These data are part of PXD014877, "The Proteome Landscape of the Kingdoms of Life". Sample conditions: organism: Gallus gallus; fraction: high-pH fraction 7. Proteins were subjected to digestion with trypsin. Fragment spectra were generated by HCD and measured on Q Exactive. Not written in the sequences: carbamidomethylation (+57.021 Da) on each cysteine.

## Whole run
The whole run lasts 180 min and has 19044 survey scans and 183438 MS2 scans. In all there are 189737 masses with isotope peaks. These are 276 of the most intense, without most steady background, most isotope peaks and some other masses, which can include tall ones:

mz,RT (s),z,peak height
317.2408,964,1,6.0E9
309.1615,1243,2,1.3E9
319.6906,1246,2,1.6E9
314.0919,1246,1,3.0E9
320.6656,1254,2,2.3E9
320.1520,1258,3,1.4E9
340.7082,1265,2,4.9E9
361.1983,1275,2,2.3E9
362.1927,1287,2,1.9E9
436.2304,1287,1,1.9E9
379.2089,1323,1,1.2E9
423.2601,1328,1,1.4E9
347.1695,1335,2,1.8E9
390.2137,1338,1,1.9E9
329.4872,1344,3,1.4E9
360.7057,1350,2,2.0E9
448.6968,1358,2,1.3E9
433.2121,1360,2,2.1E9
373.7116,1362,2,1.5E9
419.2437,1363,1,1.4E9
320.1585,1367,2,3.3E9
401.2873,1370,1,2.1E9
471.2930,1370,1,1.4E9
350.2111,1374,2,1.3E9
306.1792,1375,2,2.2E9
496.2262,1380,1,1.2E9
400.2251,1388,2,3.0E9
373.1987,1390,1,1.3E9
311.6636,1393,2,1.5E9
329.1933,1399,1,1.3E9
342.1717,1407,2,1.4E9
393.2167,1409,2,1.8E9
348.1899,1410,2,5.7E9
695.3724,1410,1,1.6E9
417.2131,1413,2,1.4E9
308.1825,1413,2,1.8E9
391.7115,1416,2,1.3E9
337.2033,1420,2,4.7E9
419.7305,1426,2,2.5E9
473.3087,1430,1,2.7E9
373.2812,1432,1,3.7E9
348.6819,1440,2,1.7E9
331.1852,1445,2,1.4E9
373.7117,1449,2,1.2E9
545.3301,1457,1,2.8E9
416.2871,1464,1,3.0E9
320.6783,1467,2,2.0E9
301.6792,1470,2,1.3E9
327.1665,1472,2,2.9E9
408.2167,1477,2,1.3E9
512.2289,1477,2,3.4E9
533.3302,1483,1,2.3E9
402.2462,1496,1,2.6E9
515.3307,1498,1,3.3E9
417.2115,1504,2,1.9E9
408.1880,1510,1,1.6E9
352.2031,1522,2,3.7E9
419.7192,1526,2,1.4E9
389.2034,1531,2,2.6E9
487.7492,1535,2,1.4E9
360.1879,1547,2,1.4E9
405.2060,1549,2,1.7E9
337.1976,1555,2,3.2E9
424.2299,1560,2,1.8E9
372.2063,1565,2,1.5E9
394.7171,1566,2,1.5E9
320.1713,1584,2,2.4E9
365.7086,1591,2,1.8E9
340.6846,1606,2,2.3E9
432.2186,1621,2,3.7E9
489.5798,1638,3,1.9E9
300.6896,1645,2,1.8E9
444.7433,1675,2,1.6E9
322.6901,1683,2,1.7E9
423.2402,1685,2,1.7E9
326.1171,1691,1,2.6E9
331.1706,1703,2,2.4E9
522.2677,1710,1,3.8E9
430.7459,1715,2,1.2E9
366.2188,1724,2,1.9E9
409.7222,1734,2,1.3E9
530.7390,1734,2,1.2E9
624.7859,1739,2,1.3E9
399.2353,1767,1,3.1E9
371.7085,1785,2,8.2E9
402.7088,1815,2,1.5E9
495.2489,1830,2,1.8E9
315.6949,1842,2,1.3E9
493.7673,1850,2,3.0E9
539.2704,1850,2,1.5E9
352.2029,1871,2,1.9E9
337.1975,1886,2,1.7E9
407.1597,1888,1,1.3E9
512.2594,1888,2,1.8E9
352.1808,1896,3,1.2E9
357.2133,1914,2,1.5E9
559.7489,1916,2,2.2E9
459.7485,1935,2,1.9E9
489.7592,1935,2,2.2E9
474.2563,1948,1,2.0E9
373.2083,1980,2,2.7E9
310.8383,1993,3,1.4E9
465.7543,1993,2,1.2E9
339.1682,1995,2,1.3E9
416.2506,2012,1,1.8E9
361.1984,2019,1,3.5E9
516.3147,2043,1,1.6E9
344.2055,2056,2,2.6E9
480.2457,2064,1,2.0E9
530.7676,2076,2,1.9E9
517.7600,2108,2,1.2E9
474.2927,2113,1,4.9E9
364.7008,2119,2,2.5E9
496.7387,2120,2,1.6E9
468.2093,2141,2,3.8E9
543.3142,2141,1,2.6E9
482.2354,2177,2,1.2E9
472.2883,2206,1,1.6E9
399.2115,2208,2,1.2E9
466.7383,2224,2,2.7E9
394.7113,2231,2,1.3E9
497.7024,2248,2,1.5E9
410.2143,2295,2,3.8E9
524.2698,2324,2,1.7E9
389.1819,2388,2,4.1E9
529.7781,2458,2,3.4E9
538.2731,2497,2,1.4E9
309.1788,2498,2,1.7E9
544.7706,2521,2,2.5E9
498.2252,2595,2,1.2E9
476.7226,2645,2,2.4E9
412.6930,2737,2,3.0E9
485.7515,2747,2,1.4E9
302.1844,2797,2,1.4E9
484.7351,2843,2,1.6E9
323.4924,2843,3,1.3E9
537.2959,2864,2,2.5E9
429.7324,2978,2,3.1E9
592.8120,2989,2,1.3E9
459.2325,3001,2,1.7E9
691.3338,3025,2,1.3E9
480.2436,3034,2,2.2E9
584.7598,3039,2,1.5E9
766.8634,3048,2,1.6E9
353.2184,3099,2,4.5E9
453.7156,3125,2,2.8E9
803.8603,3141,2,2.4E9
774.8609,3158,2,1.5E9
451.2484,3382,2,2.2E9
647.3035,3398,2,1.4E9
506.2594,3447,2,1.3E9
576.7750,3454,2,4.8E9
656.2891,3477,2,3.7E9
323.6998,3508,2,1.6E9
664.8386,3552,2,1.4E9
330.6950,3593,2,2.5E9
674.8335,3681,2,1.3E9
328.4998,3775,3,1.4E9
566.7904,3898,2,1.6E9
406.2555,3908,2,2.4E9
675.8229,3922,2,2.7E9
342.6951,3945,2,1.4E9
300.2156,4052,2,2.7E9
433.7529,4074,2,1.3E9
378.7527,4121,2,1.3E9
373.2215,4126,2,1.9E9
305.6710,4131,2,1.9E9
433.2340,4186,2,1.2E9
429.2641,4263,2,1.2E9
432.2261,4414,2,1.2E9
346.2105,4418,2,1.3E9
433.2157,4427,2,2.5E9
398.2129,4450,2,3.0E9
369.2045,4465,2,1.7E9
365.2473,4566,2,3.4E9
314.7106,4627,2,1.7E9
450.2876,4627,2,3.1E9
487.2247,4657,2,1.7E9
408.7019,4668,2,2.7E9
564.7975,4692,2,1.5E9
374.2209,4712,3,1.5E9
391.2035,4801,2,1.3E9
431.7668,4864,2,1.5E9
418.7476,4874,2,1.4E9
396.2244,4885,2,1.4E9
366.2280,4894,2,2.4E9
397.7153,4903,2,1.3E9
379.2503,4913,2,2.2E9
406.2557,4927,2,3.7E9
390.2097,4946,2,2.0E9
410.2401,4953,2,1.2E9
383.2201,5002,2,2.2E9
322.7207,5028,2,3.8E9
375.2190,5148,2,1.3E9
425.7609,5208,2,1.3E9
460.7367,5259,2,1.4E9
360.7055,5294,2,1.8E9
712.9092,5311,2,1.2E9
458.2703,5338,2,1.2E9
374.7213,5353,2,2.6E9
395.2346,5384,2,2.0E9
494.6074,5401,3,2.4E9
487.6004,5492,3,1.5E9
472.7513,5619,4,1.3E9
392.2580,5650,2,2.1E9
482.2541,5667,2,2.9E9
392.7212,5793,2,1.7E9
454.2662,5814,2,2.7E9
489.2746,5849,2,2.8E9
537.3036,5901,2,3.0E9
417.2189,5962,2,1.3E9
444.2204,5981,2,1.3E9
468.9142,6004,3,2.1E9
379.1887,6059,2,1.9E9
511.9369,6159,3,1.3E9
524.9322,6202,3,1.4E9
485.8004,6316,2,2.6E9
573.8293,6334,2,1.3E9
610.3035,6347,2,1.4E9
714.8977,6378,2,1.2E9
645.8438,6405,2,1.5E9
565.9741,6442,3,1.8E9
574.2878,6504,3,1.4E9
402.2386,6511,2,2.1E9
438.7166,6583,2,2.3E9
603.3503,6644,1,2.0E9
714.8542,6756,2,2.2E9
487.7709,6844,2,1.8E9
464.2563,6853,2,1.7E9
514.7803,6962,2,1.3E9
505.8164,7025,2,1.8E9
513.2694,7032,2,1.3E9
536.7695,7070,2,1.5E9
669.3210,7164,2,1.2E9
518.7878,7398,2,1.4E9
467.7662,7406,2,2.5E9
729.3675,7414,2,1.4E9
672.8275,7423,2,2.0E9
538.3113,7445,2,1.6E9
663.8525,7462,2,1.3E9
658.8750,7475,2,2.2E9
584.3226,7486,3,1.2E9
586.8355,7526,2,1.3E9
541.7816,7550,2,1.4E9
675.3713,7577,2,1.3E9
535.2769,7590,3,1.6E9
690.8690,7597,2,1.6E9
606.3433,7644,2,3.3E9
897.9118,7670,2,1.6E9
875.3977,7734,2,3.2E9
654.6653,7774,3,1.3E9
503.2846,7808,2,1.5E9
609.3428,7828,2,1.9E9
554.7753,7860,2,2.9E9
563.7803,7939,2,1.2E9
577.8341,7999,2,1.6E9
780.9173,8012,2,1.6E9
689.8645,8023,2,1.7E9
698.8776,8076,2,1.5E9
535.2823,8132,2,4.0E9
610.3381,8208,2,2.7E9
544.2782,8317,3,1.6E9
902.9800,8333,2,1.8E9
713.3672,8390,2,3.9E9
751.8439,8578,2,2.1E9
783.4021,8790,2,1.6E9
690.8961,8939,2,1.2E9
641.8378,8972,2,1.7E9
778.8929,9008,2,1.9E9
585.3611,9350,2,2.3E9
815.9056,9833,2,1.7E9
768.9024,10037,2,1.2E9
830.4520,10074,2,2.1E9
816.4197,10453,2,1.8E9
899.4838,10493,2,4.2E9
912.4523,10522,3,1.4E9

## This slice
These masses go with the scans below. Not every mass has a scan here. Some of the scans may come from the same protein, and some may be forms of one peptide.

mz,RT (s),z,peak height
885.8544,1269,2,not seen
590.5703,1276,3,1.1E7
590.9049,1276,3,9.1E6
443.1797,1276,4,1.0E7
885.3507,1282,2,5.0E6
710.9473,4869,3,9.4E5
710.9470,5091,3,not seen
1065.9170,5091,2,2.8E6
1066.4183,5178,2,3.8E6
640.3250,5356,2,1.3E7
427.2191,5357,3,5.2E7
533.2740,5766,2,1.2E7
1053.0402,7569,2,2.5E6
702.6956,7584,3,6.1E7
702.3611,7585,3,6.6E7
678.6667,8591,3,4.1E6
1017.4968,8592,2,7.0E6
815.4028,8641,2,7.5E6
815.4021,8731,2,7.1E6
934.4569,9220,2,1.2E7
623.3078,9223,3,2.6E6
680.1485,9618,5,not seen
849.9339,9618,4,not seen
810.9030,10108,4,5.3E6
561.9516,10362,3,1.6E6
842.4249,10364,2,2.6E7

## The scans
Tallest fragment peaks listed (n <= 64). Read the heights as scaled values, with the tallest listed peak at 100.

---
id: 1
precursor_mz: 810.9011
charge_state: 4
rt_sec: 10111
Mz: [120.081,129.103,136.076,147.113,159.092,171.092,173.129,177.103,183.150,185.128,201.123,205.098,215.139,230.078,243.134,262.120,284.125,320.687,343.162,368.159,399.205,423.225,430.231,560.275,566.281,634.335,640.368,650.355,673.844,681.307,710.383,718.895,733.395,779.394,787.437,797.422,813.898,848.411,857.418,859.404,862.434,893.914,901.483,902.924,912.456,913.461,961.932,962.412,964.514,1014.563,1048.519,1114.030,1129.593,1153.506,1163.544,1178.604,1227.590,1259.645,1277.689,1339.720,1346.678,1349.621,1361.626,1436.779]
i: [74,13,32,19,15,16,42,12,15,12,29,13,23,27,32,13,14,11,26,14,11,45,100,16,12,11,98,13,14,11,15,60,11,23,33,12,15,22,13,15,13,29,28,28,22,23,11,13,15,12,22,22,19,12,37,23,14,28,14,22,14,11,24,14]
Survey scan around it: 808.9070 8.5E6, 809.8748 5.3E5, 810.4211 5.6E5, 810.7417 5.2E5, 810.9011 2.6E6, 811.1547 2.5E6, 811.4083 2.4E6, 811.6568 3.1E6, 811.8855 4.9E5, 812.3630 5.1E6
Assignments:
147.113  y1 +K
430.231  y4 +PGE
640.368  y6 +PL
320.687  y6++
787.437  y7 +F
901.483  y8 +N
1014.563  y9 +L
1129.593  y10 +D
1339.720  y12 +PL
1436.779  y13 +P
718.895  y13++
243.134  b2 +LE
1259.645  b12
1346.678  b13 +S
673.844  b13++
779.394  b15++ +PN
859.404  b16++ +C
902.924  b17++ +S
1114.030  b21++
1227.590  b23++ +LN
129.103  y1-H2O
710.383  y13-NH3++
893.914  b17-H2O++
215.139  a2
173.129  internal IS-CO
201.123  internal IS
262.120  internal NF
284.125  internal PGE
343.162  internal DLN
423.225  internal PPLD
650.355  internal PPLDLN
120.081  imm F
Likeliest peptide: LETEASAGHHLISPNCSPPLDLNFPLPGEK, high
From: Mini-chromosome maintenance complex-binding protein (MCMBP, Q5ZJV4)

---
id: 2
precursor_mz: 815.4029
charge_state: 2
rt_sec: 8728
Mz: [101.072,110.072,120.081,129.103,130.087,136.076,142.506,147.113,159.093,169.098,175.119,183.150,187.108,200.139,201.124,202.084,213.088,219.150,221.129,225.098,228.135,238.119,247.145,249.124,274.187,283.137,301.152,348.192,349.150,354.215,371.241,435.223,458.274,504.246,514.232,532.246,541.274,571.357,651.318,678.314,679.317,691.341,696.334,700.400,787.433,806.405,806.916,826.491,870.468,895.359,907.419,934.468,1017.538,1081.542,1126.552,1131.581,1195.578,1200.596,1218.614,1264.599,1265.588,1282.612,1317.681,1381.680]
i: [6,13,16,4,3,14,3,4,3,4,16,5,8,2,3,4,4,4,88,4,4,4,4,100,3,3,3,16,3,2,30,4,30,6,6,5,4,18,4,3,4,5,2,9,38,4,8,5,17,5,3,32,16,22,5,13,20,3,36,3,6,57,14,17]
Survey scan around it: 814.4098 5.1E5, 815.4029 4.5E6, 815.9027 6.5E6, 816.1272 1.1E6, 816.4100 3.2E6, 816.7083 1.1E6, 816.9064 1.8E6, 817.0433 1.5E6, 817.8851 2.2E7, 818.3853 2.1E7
Assignments:
175.119  y1 +R
274.187  y2 +V
371.241  y3 +P
458.274  y4 +S
571.357  y5 +L
700.400  y6 +E
787.433  y7 +S
934.468  y8 +M[+15.9949]
1081.542  y9 +F
541.274  y9++
1195.578  y10 +N
1282.612  y11 +S
1381.680  y12 +V
691.341  y12++
249.124  b2 +TF
348.192  b3 +V
435.223  b4 +S
696.334  b6 +NF
354.215  y3-NH3
870.468  y8-CH4SO
1017.538  y9-CH4SO
1131.581  y10-CH4SO
1218.614  y11-CH4SO
1264.599  y11-H2O
1265.588  y11-NH3
1317.681  y12-CH4SO
532.246  b5-NH3
221.129  a2
169.098  internal VS-H2O
187.108  internal VS
201.124  internal LS
202.084  internal SN
219.150  internal FV-CO
247.145  internal FV
301.152  internal VSN
349.150  internal SNF
120.081  imm F
Likeliest peptide: TFVSNFM[+15.9949]SELSPVR, very high
From: Mini-chromosome maintenance complex-binding protein (MCMBP, Q5ZJV4)

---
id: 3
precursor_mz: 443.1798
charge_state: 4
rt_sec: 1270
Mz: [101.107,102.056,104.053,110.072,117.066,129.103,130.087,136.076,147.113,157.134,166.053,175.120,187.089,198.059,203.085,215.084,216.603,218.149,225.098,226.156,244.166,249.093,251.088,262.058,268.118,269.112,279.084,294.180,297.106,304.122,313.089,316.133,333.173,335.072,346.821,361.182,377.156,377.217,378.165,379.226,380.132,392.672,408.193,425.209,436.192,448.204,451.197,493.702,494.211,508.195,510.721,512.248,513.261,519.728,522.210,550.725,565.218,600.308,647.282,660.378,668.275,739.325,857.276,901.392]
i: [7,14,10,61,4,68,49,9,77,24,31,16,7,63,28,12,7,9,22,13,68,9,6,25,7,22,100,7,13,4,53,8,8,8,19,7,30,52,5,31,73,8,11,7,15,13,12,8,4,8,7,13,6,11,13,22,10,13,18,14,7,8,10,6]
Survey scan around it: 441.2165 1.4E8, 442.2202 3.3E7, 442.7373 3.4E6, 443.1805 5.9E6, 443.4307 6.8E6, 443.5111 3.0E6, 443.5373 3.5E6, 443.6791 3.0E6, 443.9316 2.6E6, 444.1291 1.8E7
Assignments:
147.113  y1 +K
244.166  y2 +P
647.282  y6
392.672  y7++ +H
436.192  y8++ +S
493.702  y9++ +D
522.210  y10++ +G
550.725  y11++ +G
129.103  y1-H2O
130.087  y1-NH3
226.156  y2-H2O
377.156  b3-H2O
508.195  b4-H2O
565.218  b5-H2O
102.056  a1
101.107  imm K
104.053  imm M
110.072  imm H
Likeliest peptide: EQHMGSGGDSHGCGEPK, very high
From: Mini-chromosome maintenance complex-binding protein (MCMBP, Q5ZJV4)

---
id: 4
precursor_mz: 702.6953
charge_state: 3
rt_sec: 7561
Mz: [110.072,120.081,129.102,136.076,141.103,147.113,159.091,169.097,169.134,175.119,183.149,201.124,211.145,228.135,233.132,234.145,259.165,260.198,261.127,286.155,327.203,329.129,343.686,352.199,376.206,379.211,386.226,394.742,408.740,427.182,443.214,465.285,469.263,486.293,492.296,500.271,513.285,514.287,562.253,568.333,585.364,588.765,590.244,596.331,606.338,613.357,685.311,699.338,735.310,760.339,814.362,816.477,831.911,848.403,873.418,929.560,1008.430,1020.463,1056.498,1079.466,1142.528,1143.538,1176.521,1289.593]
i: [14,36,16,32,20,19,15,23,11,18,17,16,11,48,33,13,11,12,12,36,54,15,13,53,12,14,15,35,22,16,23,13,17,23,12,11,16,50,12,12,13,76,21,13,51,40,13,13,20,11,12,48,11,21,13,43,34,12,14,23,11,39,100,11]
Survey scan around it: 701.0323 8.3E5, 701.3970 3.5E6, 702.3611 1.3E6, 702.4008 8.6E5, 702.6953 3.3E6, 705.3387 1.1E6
Assignments:
147.113  y1 +K
234.145  y2 +S
735.310  y6
848.403  y7 +L
1008.430  y8 +C
1079.466  y9 +A
1176.521  y10 +P
588.765  y10++
1289.593  y11 +L
379.211  b3 +LQH
492.296  b4 +L
606.338  b5 +N
352.199  b6++ +P
816.477  b7 +L
408.740  b7++
929.560  b8 +L
465.285  b8++
129.102  y1-H2O
343.686  b6-NH3++
329.129  internal PAC
110.072  imm H
Likeliest peptide: LQHLNPLLPACLNEEESK via the M+1 peak, very high
From: Mini-chromosome maintenance complex-binding protein (MCMBP, Q5ZJV4)

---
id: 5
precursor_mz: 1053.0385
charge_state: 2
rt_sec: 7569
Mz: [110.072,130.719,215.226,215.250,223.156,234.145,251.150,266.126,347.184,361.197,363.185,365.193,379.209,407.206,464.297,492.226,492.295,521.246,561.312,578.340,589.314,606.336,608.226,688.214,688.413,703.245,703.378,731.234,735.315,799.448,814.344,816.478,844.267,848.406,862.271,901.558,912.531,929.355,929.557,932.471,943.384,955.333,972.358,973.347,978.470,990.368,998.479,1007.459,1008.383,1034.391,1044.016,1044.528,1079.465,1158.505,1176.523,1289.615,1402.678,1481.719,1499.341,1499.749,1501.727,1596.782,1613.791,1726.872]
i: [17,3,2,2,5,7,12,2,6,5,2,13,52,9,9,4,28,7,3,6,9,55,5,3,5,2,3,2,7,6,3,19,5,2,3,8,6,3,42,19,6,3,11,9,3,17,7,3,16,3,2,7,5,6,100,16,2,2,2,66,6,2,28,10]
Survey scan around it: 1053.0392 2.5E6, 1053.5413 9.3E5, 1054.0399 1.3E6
Assignments:
234.145  y2 +SK
363.185  y3 +E
492.226  y4 +E
735.315  y6 +NE
848.406  y7 +L
1079.465  y9 +AC
1176.523  y10 +P
1289.615  y11 +L
1402.678  y12 +L
1499.749  y13 +P
1613.791  y14 +N
1726.872  y15 +L
932.471  y16++ +H
379.209  b3 +LQH
492.295  b4 +L
606.336  b5 +N
703.378  b6 +P
816.478  b7 +L
929.557  b8 +L
1158.505  y10-H2O
1481.719  y13-H2O
1596.782  y14-NH3
361.197  b3-H2O
589.314  b5-NH3
799.448  b7-NH3
912.531  b8-NH3
464.297  a4
578.340  a5
901.558  a8
1044.016  p-H2O++
1044.528  p-NH3++
223.156  internal HL-CO
251.150  internal HL
266.126  internal QH
365.193  internal HLN
110.072  imm H
Likeliest peptide: LQHLNPLLPACLNEEESK, very high
From: Mini-chromosome maintenance complex-binding protein (MCMBP, Q5ZJV4)

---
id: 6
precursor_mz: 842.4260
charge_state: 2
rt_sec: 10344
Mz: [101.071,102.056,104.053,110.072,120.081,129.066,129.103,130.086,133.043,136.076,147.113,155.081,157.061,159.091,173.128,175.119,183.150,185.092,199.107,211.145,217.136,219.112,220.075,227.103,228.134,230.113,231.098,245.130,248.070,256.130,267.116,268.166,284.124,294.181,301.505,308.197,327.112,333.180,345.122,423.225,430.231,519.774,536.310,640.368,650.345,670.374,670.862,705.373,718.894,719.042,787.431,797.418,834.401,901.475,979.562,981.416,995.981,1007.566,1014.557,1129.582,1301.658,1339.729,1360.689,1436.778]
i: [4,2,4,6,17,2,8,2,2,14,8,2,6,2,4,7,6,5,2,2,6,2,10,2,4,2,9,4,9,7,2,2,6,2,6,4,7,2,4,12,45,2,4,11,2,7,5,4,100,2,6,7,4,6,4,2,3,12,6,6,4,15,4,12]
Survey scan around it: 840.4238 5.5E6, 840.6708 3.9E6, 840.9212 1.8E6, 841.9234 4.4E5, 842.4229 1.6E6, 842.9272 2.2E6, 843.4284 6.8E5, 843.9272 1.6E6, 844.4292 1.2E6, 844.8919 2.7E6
Compared with scan 1, the neutral mass is about 1556.74 Da lighter. The peaks in common include scan 1's y6, y7, y8, y9, y10, y12, y13 and y13++.
Assignments:
147.113  y1 +K
333.180  y3 +GE
430.231  y4 +P
640.368  y6 +PL
787.431  y7 +F
901.475  y8 +N
1014.557  y9 +L
1129.582  y10 +D
1339.729  y12 +PL
670.374  y12++
1436.778  y13 +P
718.894  y13++
248.070  b2 +CS
345.122  b3 +P
129.103  y1-H2O
130.086  y1-NH3
327.112  b3-H2O
133.043  a1
220.075  a2
155.081  internal PG
183.150  internal PL-CO
185.092  internal SP
211.145  internal PL
228.134  internal LN
245.130  internal FP
268.166  internal LPG
284.124  internal PGE
308.197  internal PPL
423.225  internal PPLD
536.310  internal PPLDL
102.056  imm E
120.081  imm F
Likeliest peptide: CSPPLDLNFPLPGEK, very high
From: Mini-chromosome maintenance complex-binding protein (MCMBP, Q5ZJV4)

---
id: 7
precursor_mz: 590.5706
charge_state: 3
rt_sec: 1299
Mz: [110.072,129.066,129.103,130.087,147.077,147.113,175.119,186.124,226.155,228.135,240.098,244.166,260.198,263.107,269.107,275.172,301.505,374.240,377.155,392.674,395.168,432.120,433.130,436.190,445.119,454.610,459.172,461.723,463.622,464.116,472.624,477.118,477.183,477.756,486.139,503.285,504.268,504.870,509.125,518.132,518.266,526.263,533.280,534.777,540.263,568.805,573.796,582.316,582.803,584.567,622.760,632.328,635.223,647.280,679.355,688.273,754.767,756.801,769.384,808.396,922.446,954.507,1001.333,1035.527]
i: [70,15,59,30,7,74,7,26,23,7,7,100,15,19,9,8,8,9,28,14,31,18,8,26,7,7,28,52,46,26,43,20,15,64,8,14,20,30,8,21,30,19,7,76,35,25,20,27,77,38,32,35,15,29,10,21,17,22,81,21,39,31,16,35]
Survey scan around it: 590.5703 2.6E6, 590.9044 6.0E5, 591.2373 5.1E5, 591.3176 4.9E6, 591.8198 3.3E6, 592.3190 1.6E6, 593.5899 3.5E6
Same neutral mass as scan 3, at another charge and at about the same time. Shared peaks include scan 3's y1, y2, y6, y7++ and y8++.
Assignments:
147.113  y1 +K
244.166  y2 +P
647.280  y6
392.674  y7++ +H
436.190  y8++ +S
688.273  y14++
756.801  y15++ +H
504.870  y15+++
395.168  b3 +EQH
129.103  y1-H2O
130.087  y1-NH3
226.155  y2-H2O
240.098  b2-H2O
377.155  b3-H2O
754.767  b15-H2O++
584.567  p-H2O+++
110.072  imm H
Likeliest peptide: EQHMGSGGDSHGCGEPK, very high
From: Mini-chromosome maintenance complex-binding protein (MCMBP, Q5ZJV4)

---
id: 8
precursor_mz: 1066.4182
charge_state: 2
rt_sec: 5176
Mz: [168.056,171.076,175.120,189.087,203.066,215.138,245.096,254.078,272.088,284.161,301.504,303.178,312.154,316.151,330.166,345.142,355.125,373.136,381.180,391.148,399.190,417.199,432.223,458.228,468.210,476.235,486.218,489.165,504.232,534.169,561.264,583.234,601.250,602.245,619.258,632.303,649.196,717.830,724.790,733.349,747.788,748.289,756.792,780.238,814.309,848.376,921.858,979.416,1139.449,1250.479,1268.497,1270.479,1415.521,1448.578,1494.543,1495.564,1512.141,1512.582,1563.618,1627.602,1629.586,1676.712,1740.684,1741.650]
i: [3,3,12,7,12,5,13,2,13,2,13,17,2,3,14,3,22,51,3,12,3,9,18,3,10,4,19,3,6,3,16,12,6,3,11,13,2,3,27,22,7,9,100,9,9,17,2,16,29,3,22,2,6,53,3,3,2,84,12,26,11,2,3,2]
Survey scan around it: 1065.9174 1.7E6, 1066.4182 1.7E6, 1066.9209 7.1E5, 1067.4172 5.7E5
Assignments:
175.120  y1 +R
303.178  y2 +Q
432.223  y3 +E
561.264  y4 +E
632.303  y5 +A
733.349  y6 +T
848.376  y7 +D
979.416  y8 +M
1139.449  y9 +C
1268.497  y10 +E
1415.521  y11 +M[+15.9949]
1512.582  y12 +P
756.792  y12++
1627.602  y13 +D
814.309  y13++
1740.684  y14 +L
203.066  b2 +DS
391.148  b4 +ST
504.232  b5 +L
619.258  b6 +D
1250.479  y10-H2O
1448.578  y12-CH4SO
1495.564  y12-NH3
724.790  y12-CH4SO++
747.788  y12-H2O++
748.289  y12-NH3++
1563.618  y13-CH4SO
272.088  b3-H2O
373.136  b4-H2O
486.218  b5-H2O
601.250  b6-H2O
476.235  a5
171.076  internal ST-H2O
189.087  internal ST
215.138  internal TL
245.096  internal PM[+15.9949]
312.154  internal TLD-H2O
330.166  internal TLD
417.199  internal STLD
489.165  internal DPM[+15.9949]E
534.169  internal PM[+15.9949]EC
780.238  internal PM[+15.9949]ECMD
Likeliest peptide: DSSTLDPM[+15.9949]ECMDTAEEQR via the M+1 peak, very high
From: a variant or close relative of Mini-chromosome maintenance complex-binding protein (MCMBP, Q5ZJV4)

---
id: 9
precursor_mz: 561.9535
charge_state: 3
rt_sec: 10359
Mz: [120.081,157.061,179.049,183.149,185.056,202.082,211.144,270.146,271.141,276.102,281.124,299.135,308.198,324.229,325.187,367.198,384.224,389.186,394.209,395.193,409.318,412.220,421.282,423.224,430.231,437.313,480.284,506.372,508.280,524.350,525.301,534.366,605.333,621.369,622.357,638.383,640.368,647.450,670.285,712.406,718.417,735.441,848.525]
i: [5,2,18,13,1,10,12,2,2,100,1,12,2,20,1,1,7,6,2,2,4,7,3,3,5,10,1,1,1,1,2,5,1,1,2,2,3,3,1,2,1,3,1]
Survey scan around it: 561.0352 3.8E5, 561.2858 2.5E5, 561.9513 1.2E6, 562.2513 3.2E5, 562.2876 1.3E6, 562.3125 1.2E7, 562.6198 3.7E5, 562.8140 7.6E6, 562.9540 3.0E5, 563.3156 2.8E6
Assignments:
430.231  y4
640.368  y6 +PL
670.285  b6
412.220  y4-H2O
525.301  y5-H2O
622.357  y6-H2O
120.081  imm F
Likeliest peptide: CSPPLDLNFPLPGEK, low
From: Mini-chromosome maintenance complex-binding protein (MCMBP, Q5ZJV4), if the peptide is right

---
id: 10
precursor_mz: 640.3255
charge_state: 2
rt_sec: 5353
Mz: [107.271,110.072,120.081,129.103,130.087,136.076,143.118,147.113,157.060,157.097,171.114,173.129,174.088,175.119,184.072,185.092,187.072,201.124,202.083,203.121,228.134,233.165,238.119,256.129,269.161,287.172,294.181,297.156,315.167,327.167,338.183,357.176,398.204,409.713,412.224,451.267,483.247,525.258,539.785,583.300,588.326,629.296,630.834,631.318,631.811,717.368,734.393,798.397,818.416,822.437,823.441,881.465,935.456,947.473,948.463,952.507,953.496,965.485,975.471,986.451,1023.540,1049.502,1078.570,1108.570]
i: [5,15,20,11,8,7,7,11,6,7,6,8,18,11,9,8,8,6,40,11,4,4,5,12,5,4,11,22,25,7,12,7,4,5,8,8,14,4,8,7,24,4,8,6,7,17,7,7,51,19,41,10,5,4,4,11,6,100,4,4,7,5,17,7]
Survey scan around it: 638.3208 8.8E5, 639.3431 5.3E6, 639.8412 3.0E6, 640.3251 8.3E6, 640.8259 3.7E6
Assignments:
175.119  y1 +R
338.183  y2 +Y
451.267  y3 +I
588.326  y4 +H
717.368  y5 +E
818.416  y6 +T
409.713  y6++
965.485  y7 +F
483.247  y7++
1078.570  y8 +I
539.785  y8++
583.300  y9++ +S
202.083  b2 +NS
315.167  b3 +I
947.473  y7-H2O
948.463  y7-NH3
184.072  b2-H2O
297.156  b3-H2O
174.088  a2
287.172  a3
631.318  p-H2O++
631.811  p-NH3++
173.129  internal SI-CO
201.124  internal SI
110.072  imm H
120.081  imm F
136.076  imm Y
Likeliest peptide: NSIFTEHIYR, very high
From: Mini-chromosome maintenance complex-binding protein (MCMBP, Q5ZJV4)

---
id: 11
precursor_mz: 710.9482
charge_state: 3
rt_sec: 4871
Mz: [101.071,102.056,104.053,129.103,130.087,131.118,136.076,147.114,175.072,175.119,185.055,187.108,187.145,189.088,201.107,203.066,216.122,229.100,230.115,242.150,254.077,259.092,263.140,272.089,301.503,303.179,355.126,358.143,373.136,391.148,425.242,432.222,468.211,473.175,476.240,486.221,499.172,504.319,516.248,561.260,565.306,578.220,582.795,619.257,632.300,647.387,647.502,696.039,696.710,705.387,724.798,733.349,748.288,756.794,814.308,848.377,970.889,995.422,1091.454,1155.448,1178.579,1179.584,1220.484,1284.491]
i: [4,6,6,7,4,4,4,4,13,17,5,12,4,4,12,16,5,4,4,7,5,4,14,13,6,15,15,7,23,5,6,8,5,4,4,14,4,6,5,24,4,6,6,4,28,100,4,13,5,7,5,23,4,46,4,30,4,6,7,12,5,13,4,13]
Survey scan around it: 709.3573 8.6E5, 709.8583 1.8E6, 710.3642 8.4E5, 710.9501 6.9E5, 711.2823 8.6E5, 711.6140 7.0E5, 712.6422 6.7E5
Assignments:
175.119  y1 +R
303.179  y2 +Q
432.222  y3 +E
561.260  y4 +E
632.300  y5 +A
733.349  y6 +T
848.377  y7 +D
995.422  y8 +M[+15.9949]
1155.448  y9 +C
578.220  y9++
1284.491  y10 +E
756.794  y12++ +PM
814.308  y13++ +D
203.066  b2 +DS
391.148  b4 +ST
619.257  b6 +LD
1220.484  y10-CH4SO
724.798  y12-CH4SO++
748.288  y12-NH3++
185.055  b2-H2O
272.089  b3-H2O
373.136  b4-H2O
486.221  b5-H2O
175.072  a2
189.088  internal ST
201.107  internal PM-CO
229.100  internal PM
259.092  internal EE
358.143  internal PME
473.175  internal DPME
101.071  imm Q
102.056  imm E
104.053  imm M
Likeliest peptide: DSSTLDPMECM[+15.9949]DTAEEQR, very high
From: a variant or close relative of Mini-chromosome maintenance complex-binding protein (MCMBP, Q5ZJV4)

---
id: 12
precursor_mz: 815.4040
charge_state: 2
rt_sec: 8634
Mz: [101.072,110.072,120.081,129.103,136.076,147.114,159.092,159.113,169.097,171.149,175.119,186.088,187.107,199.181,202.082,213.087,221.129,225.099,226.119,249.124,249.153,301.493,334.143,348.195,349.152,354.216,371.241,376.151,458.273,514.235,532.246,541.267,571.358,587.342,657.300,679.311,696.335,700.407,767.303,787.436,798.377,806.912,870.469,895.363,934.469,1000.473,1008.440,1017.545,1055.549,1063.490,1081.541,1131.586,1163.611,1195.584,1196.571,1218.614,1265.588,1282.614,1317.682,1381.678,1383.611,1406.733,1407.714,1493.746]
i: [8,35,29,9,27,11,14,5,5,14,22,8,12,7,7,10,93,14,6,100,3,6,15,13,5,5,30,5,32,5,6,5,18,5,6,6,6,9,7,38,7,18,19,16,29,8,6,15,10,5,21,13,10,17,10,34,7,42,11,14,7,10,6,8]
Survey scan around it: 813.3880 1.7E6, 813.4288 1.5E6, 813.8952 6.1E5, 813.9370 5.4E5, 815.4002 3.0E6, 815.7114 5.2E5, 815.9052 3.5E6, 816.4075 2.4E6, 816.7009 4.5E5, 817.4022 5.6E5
The same precursor as scan 2, but 2 min earlier. The peaks in common include that scan's y6, y7, y8, y9, y9++, y10, y11 and y12.
Assignments:
175.119  y1 +R
371.241  y3 +PV
458.273  y4 +S
571.358  y5 +L
700.407  y6 +E
787.436  y7 +S
934.469  y8 +M[+15.9949]
1081.541  y9 +F
541.267  y9++
1195.584  y10 +N
1282.614  y11 +S
1381.678  y12 +V
249.124  b2 +TF
348.195  b3 +V
696.335  b6 +SNF
354.216  y3-NH3
870.469  y8-CH4SO
1017.545  y9-CH4SO
1131.586  y10-CH4SO
1218.614  y11-CH4SO
1265.588  y11-NH3
1317.682  y12-CH4SO
532.246  b5-NH3
679.311  b6-NH3
221.129  a2
159.113  internal VS-CO
169.097  internal VS-H2O
187.107  internal VS
202.082  internal SN
349.152  internal SNF
120.081  imm F
Likeliest peptide: TFVSNFM[+15.9949]SELSPVR, very high
From: Mini-chromosome maintenance complex-binding protein (MCMBP, Q5ZJV4)

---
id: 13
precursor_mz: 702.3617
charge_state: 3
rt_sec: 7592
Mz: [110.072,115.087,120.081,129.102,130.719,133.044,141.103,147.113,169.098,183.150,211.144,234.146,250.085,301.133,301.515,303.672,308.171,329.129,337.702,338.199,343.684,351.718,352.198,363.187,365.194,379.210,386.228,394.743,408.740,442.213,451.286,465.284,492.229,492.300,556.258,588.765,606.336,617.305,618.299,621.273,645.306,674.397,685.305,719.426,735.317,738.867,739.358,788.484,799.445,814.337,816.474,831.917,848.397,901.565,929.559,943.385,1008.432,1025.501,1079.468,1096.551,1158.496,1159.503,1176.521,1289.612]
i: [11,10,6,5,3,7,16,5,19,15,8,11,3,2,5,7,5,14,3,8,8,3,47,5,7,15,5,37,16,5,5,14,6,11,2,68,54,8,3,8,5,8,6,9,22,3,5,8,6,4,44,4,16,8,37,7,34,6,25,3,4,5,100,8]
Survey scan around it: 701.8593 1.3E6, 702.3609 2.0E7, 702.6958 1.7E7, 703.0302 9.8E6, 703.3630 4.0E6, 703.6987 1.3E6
The same neutral mass as scan 5, at another charge and at about the same time. Shared peaks include scan 5's y2, y3, y4, y6, y7, y9, y10 and y11.
Assignments:
147.113  y1 +K
234.146  y2 +S
363.187  y3 +E
492.229  y4 +E
621.273  y5 +E
735.317  y6 +N
848.397  y7 +L
1008.432  y8 +C
1079.468  y9 +A
1176.521  y10 +P
588.765  y10++
1289.612  y11 +L
645.306  y11++
379.210  b3 +LQH
606.336  b5 +LN
303.672  b5++
352.198  b6++ +P
816.474  b7 +L
408.740  b7++
929.559  b8 +L
465.284  b8++
129.102  y1-H2O
1159.503  y10-NH3
343.684  b6-NH3++
799.445  b7-NH3
788.484  a7
901.565  a8
141.103  internal PA-CO
169.098  internal PA
183.150  internal PL-CO
211.144  internal PL
329.129  internal PAC
365.194  internal HLN
442.213  internal LPAC
556.258  internal PACLN
110.072  imm H
133.044  imm C(cam)
Likeliest peptide: LQHLNPLLPACLNEEESK, very high
From: Mini-chromosome maintenance complex-binding protein (MCMBP, Q5ZJV4)

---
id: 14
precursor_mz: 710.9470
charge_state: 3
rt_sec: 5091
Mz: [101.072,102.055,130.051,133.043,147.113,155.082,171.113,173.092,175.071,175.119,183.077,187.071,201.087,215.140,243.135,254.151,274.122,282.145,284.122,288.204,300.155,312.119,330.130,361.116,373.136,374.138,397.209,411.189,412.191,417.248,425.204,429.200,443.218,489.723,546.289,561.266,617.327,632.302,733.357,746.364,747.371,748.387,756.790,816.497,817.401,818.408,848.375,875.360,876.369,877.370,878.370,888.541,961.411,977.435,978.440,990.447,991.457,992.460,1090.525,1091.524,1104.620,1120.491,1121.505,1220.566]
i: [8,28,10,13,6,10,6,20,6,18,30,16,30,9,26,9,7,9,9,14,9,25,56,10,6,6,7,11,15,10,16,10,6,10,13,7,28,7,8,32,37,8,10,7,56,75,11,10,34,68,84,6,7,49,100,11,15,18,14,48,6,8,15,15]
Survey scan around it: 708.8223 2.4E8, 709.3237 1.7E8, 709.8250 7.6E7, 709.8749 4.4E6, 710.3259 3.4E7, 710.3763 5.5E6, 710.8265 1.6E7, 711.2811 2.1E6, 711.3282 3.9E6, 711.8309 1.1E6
Assignments:
175.119  y1 +R
561.266  y4 +EEQ
632.302  y5 +A
733.357  y6 +T
848.375  y7 +D
756.790  y12++
373.136  b4-H2O
175.071  a2
101.072  imm Q
102.055  imm E
133.043  imm C(cam)
Likeliest peptide: DSSTLDPMECM[+15.9949]DTAEEQR, low; else DSSTLDPM[+15.9949]ECMDTAEEQR, low
The site of the modification is ambiguous.
From: a variant or close relative of Mini-chromosome maintenance complex-binding protein (MCMBP, Q5ZJV4)

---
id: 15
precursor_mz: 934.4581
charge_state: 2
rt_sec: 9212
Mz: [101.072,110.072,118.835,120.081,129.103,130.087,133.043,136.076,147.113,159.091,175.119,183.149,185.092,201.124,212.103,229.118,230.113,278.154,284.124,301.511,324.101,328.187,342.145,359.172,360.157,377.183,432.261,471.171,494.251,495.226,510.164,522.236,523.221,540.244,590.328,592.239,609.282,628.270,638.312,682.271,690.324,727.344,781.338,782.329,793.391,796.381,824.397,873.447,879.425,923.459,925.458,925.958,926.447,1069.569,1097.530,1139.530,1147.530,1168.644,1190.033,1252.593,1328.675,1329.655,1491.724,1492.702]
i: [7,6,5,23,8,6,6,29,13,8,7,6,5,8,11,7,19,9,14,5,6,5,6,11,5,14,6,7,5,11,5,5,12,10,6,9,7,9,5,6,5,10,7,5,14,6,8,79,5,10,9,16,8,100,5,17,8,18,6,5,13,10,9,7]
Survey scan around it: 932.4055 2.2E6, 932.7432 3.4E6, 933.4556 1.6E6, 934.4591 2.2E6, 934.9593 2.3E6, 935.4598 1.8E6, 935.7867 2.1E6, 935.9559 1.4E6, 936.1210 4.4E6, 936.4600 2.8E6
Assignments:
147.113  y1 +K
432.261  y3 +WV
590.328  y5 +SA
873.447  y8 +PGE
1069.569  y10 +PV
1168.644  y11 +V
1328.675  y12 +C
1491.724  y13 +Y
230.113  b2 +QT
377.183  b3 +F
540.244  b4 +Y
129.103  y1-H2O
130.087  y1-NH3
212.103  b2-H2O
359.172  b3-H2O
360.157  b3-NH3
522.236  b4-H2O
523.221  b4-NH3
682.271  b5-H2O
781.338  b6-H2O
782.329  b6-NH3
101.072  a1
925.458  p-H2O++
284.124  internal PGE
324.101  internal YC
471.171  internal FYC
628.270  internal PGESAW
120.081  imm F
133.043  imm C(cam)
136.076  imm Y
159.091  imm W
925.958  p-H2O++ isotope
Likeliest peptide: QTFYCVPVPGESAWVK, very high
From: Mini-chromosome maintenance complex-binding protein (MCMBP, Q5ZJV4)

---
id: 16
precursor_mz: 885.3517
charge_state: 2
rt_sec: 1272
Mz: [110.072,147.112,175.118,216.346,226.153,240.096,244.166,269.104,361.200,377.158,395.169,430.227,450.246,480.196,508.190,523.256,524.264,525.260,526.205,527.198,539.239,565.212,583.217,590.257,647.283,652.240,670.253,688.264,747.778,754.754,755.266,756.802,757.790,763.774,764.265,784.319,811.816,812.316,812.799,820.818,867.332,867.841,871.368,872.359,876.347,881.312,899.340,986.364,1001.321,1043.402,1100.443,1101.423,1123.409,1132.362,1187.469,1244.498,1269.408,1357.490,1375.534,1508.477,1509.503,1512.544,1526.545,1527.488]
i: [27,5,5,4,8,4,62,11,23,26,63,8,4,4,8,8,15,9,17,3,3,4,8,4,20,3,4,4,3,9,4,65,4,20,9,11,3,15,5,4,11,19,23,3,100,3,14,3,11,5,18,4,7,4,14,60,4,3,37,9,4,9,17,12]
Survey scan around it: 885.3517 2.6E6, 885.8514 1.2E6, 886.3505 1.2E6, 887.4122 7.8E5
Same neutral mass as scan 7, in a different charge state and at about the same time. Recurring here: that scan's b3, y1, y2, y6, y14++ and y15++.
Assignments:
147.112  y1 +K
244.166  y2 +P
430.227  y4 +GE
590.257  y5 +C
647.283  y6 +G
871.368  y8 +SH
1043.402  y10 +GD
1100.443  y11 +G
1187.469  y12 +S
1244.498  y13 +G
1375.534  y14 +M
688.264  y14++
756.802  y15++ +H
820.818  y16++ +Q
395.169  b3 +EQH
526.205  b4 +M
670.253  b6 +GS
784.319  b8 +GG
899.340  b9 +D
986.364  b10 +S
1123.409  b11 +H
1526.545  b15
763.774  b15++
226.153  y2-H2O
811.816  y16-H2O++
812.316  y16-NH3++
240.096  b2-H2O
377.158  b3-H2O
508.190  b4-H2O
565.212  b5-H2O
652.240  b6-H2O
881.312  b9-H2O
1509.503  b15-NH3
754.754  b15-H2O++
755.266  b15-NH3++
876.347  p-H2O++
269.104  internal HM
110.072  imm H
Likeliest peptide: EQHMGSGGDSHGCGEPK, very high
From: Mini-chromosome maintenance complex-binding protein (MCMBP, Q5ZJV4)

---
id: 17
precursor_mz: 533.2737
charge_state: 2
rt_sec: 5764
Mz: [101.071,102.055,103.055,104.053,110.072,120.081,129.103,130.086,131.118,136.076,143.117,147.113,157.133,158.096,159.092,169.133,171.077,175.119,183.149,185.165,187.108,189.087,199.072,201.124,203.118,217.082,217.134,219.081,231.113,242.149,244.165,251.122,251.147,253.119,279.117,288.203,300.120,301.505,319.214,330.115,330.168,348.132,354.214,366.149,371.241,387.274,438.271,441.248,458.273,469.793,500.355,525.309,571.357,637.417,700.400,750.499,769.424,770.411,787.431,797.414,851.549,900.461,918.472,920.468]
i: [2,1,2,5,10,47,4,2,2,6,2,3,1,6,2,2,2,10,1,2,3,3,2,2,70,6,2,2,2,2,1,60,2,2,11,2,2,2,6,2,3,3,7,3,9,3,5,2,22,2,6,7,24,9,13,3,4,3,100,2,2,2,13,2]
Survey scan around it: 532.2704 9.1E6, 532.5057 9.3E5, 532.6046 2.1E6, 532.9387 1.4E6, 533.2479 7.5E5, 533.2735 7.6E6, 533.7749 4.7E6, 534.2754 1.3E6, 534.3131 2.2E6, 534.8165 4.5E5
Compared with scan 2, the neutral mass is about 564.26 Da lighter. The peaks in common include that scan's y1, y3, y4, y5, y6 and y7.
Assignments:
175.119  y1 +R
371.241  y3 +PV
458.273  y4 +S
571.357  y5 +L
700.400  y6 +E
787.431  y7 +S
918.472  y8 +M
279.117  b2 +FM
366.149  b3 +S
354.214  y3-NH3
441.248  y4-NH3
769.424  y7-H2O
770.411  y7-NH3
900.461  y8-H2O
251.122  a2
189.087  internal SE-CO
199.072  internal SE-H2O
201.124  internal LS
217.082  internal SE
219.081  internal MS
330.168  internal SEL
102.055  imm E
104.053  imm M
120.081  imm F
Likeliest peptide: FMSELSPVR, very high
From: Mini-chromosome maintenance complex-binding protein (MCMBP, Q5ZJV4)

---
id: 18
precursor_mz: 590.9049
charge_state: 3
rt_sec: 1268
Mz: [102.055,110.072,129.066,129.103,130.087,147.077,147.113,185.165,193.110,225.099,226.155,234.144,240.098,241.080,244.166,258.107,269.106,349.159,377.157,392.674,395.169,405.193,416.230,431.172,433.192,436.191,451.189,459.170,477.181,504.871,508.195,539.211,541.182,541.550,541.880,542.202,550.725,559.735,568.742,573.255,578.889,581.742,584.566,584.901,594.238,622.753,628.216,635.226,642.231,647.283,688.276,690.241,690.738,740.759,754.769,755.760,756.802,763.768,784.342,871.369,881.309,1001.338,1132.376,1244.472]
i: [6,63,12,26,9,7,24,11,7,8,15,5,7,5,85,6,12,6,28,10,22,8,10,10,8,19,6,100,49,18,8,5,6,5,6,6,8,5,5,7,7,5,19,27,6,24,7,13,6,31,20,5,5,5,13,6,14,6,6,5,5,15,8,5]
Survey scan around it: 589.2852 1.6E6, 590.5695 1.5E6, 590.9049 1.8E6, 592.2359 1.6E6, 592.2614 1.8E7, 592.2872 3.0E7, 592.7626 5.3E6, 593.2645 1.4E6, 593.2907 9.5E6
Assignments:
147.113  y1 +K
244.166  y2 +P
647.283  y6
784.342  y7 +H
392.674  y7++
871.369  y8 +S
436.191  y8++
550.725  y11++ +GGD
594.238  y12++ +S
622.753  y13++ +G
688.276  y14++ +M
756.802  y15++ +H
504.871  y15+++
258.107  b2 +EQ
395.169  b3 +H
763.768  b15++
129.103  y1-H2O
130.087  y1-NH3
226.155  y2-H2O
240.098  b2-H2O
241.080  b2-NH3
377.157  b3-H2O
508.195  b4-H2O
690.241  b14-H2O++
690.738  b14-NH3++
754.769  b15-H2O++
102.055  a1
584.566  p-H2O+++
584.901  p-NH3+++
225.099  internal SH
269.106  internal HM
110.072  imm H
Likeliest peptide: EQHMGSGGDSHGCGEPK via the M+1 peak, very high
From: Mini-chromosome maintenance complex-binding protein (MCMBP, Q5ZJV4)

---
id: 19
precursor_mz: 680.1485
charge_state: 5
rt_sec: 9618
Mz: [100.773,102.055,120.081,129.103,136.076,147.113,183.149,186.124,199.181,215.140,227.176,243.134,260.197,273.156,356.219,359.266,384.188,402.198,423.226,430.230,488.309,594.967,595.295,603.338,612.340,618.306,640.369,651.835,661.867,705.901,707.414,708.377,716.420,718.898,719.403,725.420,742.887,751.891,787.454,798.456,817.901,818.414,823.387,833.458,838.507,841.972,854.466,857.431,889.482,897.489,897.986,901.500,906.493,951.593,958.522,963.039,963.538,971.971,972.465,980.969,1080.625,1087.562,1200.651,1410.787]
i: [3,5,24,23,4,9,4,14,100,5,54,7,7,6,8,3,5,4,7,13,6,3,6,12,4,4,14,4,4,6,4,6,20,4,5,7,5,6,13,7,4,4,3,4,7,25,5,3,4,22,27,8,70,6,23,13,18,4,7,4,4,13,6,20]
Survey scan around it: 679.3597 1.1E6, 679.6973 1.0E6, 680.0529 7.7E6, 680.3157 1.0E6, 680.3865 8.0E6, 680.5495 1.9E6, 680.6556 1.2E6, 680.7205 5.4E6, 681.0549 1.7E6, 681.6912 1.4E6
Compared with scan 1, this peptide measures about 156.13 Da heavier. Recurring here: that scan's y1, y4, y6 and y13++. Moved by the same mass, divided by the ion's charge: that scan's b17++ to 980.969 (b18++ here).
Assignments:
147.113  y1 +K
430.230  y4 +PGE
640.369  y6 +PL
718.898  y13++
595.295  b11++
651.835  b12++ +L
708.377  b13++ +I
751.891  b14++ +S
857.431  b16++ +PN
980.969  b18++ +CS
129.103  y1-H2O
742.887  b14-H2O++
971.971  b18-H2O++
972.465  b18-NH3++
102.055  imm E
120.081  imm F
719.403  y13++ isotope
Likeliest peptide: RLETEASAGHHLISPNCSPPLDLNFPLPGEK, high
From: Mini-chromosome maintenance complex-binding protein (MCMBP, Q5ZJV4)
Another precursor seems to contribute: LLESGKPILEGNALDEVLK (3+, m/z 680.05): b2 227.176, y2 260.197, b3 356.219, y3 359.266, y4 488.309, y5 603.338, y6 716.420, b7 725.420, y7 787.454, b8 838.507, y8 901.500, b9 951.593, y9 958.522, y10 1087.562, y11 1200.651, y13 1410.787

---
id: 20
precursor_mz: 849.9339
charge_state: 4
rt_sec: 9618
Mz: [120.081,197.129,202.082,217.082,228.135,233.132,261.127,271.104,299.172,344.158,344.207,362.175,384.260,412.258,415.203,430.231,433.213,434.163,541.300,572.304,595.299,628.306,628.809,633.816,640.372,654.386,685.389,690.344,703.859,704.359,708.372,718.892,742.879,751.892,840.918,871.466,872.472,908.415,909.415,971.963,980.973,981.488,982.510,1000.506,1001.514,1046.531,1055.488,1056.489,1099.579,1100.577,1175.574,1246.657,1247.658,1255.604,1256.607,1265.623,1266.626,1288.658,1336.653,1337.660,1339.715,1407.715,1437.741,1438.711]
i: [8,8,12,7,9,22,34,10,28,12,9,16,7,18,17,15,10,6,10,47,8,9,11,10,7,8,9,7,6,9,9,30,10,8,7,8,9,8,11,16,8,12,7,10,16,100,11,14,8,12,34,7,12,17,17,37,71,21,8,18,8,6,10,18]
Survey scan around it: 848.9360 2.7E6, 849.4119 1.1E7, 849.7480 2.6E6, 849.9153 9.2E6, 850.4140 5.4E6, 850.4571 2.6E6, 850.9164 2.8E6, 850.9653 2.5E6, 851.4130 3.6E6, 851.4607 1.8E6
Same neutral mass as scan 19, at another charge and at about the same time. Recurring here: that scan's b11++, b13++, b14++, b18++, y4, y6 and y13++.
Assignments:
430.231  y4
640.372  y6 +PL
1339.715  y12
718.892  y13++ +P
595.299  b11++
708.372  b13++ +LI
751.892  b14++ +S
980.973  b18++
742.879  b14-H2O++
971.963  b18-H2O++
120.081  imm F
Likeliest peptide: RLETEASAGHHLISPNCSPPLDLNFPLPGEK, low
From: Mini-chromosome maintenance complex-binding protein (MCMBP, Q5ZJV4), if the peptide is right
Another precursor seems to contribute: LNALLEPGGVLTMSER (2+, m/z 850.46): b2 228.135, b3 299.172, b4 412.258, b6 654.386, y10 1046.531, y11 1175.574, y12 1288.658

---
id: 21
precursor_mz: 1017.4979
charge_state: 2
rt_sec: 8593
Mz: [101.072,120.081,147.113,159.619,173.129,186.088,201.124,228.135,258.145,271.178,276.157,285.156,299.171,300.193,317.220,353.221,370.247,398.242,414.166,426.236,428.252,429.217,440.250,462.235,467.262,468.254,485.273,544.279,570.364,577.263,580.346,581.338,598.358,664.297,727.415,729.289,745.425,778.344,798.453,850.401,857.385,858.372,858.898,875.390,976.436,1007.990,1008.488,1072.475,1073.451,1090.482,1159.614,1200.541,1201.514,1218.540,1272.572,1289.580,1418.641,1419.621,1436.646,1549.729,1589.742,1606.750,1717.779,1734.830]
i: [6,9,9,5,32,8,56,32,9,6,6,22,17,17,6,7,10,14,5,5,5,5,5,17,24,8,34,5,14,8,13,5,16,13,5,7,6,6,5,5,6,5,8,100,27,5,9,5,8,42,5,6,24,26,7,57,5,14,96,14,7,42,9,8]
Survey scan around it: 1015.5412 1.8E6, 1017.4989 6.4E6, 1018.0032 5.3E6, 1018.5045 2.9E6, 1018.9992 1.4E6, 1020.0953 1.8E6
Assignments:
147.113  y1 +K
276.157  y2 +E
462.235  y3 +W
577.263  y4 +D
664.297  y5 +S
778.344  y6 +N
875.390  y7 +P
976.436  y8 +T
1090.482  y9 +N
1218.540  y10 +Q
1289.580  y11 +A
1436.646  y12 +F
1549.729  y13 +I
1606.750  y14 +G
201.124  b2 +SI
300.193  b3 +V
428.252  b4 +Q
485.273  b5 +G
598.358  b6 +I
745.425  b7 +F
1159.614  b11
258.145  y2-H2O
857.385  y7-H2O
858.372  y7-NH3
1072.475  y9-H2O
1073.451  y9-NH3
1200.541  y10-H2O
1201.514  y10-NH3
1418.641  y12-H2O
1419.621  y12-NH3
1717.779  y15-NH3
858.898  y15-H2O++
467.262  b5-H2O
580.346  b6-H2O
727.415  b7-H2O
798.453  b8-H2O
173.129  a2
570.364  a6
1008.488  p-H2O++
186.088  internal QG
228.135  internal VQ
285.156  internal VQG
299.171  internal QGI
398.242  internal IVQG
414.166  internal PNSD
729.289  internal PNSDWE
101.072  imm Q
120.081  imm F
Likeliest peptide: SIVQGIFAQNTPNSDWEK, very high
From: Mini-chromosome maintenance complex-binding protein (MCMBP, Q5ZJV4)

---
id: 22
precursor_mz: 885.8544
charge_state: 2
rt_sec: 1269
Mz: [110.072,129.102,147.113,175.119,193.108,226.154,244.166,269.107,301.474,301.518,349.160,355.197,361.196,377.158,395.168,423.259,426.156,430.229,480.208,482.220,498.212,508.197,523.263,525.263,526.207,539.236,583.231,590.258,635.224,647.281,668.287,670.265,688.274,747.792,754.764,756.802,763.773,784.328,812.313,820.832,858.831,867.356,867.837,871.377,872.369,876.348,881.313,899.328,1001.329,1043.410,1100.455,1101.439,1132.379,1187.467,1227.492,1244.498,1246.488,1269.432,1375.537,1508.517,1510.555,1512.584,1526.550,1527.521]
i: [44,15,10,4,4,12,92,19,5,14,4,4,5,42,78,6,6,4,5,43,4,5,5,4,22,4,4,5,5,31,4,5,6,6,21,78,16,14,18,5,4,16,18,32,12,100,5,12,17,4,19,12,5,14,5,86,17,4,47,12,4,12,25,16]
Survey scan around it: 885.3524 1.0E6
Assignments:
147.113  y1 +K
244.166  y2 +P
430.229  y4 +GE
590.258  y5 +C
647.281  y6 +G
784.328  y7 +H
871.377  y8 +S
1043.410  y10 +GD
1100.455  y11 +G
1187.467  y12 +S
1244.498  y13 +G
1375.537  y14 +M
688.274  y14++
1512.584  y15 +H
756.802  y15++
820.832  y16++ +Q
395.168  b3 +EQH
526.207  b4 +M
583.231  b5 +G
670.265  b6 +S
899.328  b9 +GGD
1526.550  b15
763.773  b15++
812.313  b16++ +P
129.102  y1-H2O
226.154  y2-H2O
355.197  y3-H2O
747.792  y15-H2O++
377.158  b3-H2O
508.197  b4-H2O
881.313  b9-H2O
1508.517  b15-H2O
754.764  b15-H2O++
498.212  a4
876.348  p-H2O++
269.107  internal HM
110.072  imm H
Likeliest peptide: EQHMGSGGDSHGCGEPK via the M+1 peak, very high
From: Mini-chromosome maintenance complex-binding protein (MCMBP, Q5ZJV4)

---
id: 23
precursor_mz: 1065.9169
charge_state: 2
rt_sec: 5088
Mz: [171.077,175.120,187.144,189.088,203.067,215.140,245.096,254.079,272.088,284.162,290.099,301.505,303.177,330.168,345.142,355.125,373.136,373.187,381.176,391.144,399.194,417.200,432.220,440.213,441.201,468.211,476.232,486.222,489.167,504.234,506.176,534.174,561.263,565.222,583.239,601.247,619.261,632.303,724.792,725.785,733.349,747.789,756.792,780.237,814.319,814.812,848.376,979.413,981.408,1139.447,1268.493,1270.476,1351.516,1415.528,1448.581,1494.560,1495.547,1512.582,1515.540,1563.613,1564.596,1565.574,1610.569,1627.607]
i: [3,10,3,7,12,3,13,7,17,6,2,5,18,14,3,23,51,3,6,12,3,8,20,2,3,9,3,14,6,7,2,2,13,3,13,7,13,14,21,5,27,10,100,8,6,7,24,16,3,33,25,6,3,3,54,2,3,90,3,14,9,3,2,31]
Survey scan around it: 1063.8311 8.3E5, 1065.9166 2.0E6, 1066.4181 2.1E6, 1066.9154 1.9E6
The same neutral mass as scan 11, in a different charge state, but 4 min later. A modification may sit on another residue here, which would move the fragments between the two sites. Shared peaks include scan 11's y1, y2, y3, y4, y5, y6, y7 and y12++.
Assignments:
175.120  y1 +R
303.177  y2 +Q
432.220  y3 +E
561.263  y4 +E
632.303  y5 +A
733.349  y6 +T
848.376  y7 +D
979.413  y8 +M
1139.447  y9 +C
1268.493  y10 +E
1415.528  y11 +M[+15.9949]
1512.582  y12 +P
756.792  y12++
1627.607  y13 +D
203.067  b2 +DS
290.099  b3 +S
391.144  b4 +T
504.234  b5 +L
619.261  b6 +D
1448.581  y12-CH4SO
1494.560  y12-H2O
1495.547  y12-NH3
724.792  y12-CH4SO++
747.789  y12-H2O++
1563.613  y13-CH4SO
1610.569  y13-NH3
272.088  b3-H2O
373.136  b4-H2O
486.222  b5-H2O
601.247  b6-H2O
171.077  internal ST-H2O
187.144  internal TL-CO
189.088  internal ST
215.140  internal TL
245.096  internal PM[+15.9949]
330.168  internal TLD
417.200  internal STLD
489.167  internal DPM[+15.9949]E
534.174  internal PM[+15.9949]EC
780.237  internal PM[+15.9949]ECMD
Likeliest peptide: DSSTLDPM[+15.9949]ECMDTAEEQR, very high
From: a variant or close relative of Mini-chromosome maintenance complex-binding protein (MCMBP, Q5ZJV4)

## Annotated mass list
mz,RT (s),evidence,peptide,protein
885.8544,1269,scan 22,EQHMGSGGDSHGCGEPK via the M+1 peak,MCMBP
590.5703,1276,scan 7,EQHMGSGGDSHGCGEPK,MCMBP
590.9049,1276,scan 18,EQHMGSGGDSHGCGEPK via the M+1 peak,MCMBP
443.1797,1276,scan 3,EQHMGSGGDSHGCGEPK,MCMBP
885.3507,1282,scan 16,EQHMGSGGDSHGCGEPK,MCMBP
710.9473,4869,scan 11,DSSTLDPMECM[+15.9949]DTAEEQR,a variant or close relative of MCMBP
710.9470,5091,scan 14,DSSTLDPMECM[+15.9949]DTAEEQR (site uncertain),a variant or close relative of MCMBP
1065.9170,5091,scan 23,DSSTLDPM[+15.9949]ECMDTAEEQR,a variant or close relative of MCMBP
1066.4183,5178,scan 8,DSSTLDPM[+15.9949]ECMDTAEEQR via the M+1 peak,a variant or close relative of MCMBP
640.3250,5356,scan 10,NSIFTEHIYR,MCMBP
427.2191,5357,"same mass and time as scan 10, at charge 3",NSIFTEHIYR,MCMBP
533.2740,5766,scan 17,FMSELSPVR,MCMBP
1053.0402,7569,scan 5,LQHLNPLLPACLNEEESK,MCMBP
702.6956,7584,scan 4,LQHLNPLLPACLNEEESK via the M+1 peak,MCMBP
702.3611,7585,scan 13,LQHLNPLLPACLNEEESK,MCMBP
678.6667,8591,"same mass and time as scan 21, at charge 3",SIVQGIFAQNTPNSDWEK,MCMBP
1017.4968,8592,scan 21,SIVQGIFAQNTPNSDWEK,MCMBP
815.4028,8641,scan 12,TFVSNFM[+15.9949]SELSPVR,MCMBP
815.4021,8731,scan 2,TFVSNFM[+15.9949]SELSPVR,MCMBP
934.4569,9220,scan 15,QTFYCVPVPGESAWVK,MCMBP
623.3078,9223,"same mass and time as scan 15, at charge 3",QTFYCVPVPGESAWVK,MCMBP
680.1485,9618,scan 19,RLETEASAGHHLISPNCSPPLDLNFPLPGEK,MCMBP
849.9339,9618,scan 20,RLETEASAGHHLISPNCSPPLDLNFPLPGEK (uncertain),"MCMBP, if the peptide is right"
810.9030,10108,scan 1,LETEASAGHHLISPNCSPPLDLNFPLPGEK,MCMBP
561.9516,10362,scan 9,CSPPLDLNFPLPGEK (uncertain),"MCMBP, if the peptide is right"
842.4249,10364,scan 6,CSPPLDLNFPLPGEK,MCMBP

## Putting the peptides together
- Scans 1, 2, 3, 4, 5, 6, 7, 8, 10, 11, 12, 13, 14, 15, 16, 17, 18, 19, 21, 22 and 23: 11 peptides of Mini-chromosome maintenance complex-binding protein (MCMBP, Q5ZJV4) or of its close relatives. Scans 9 and 20 may belong here too.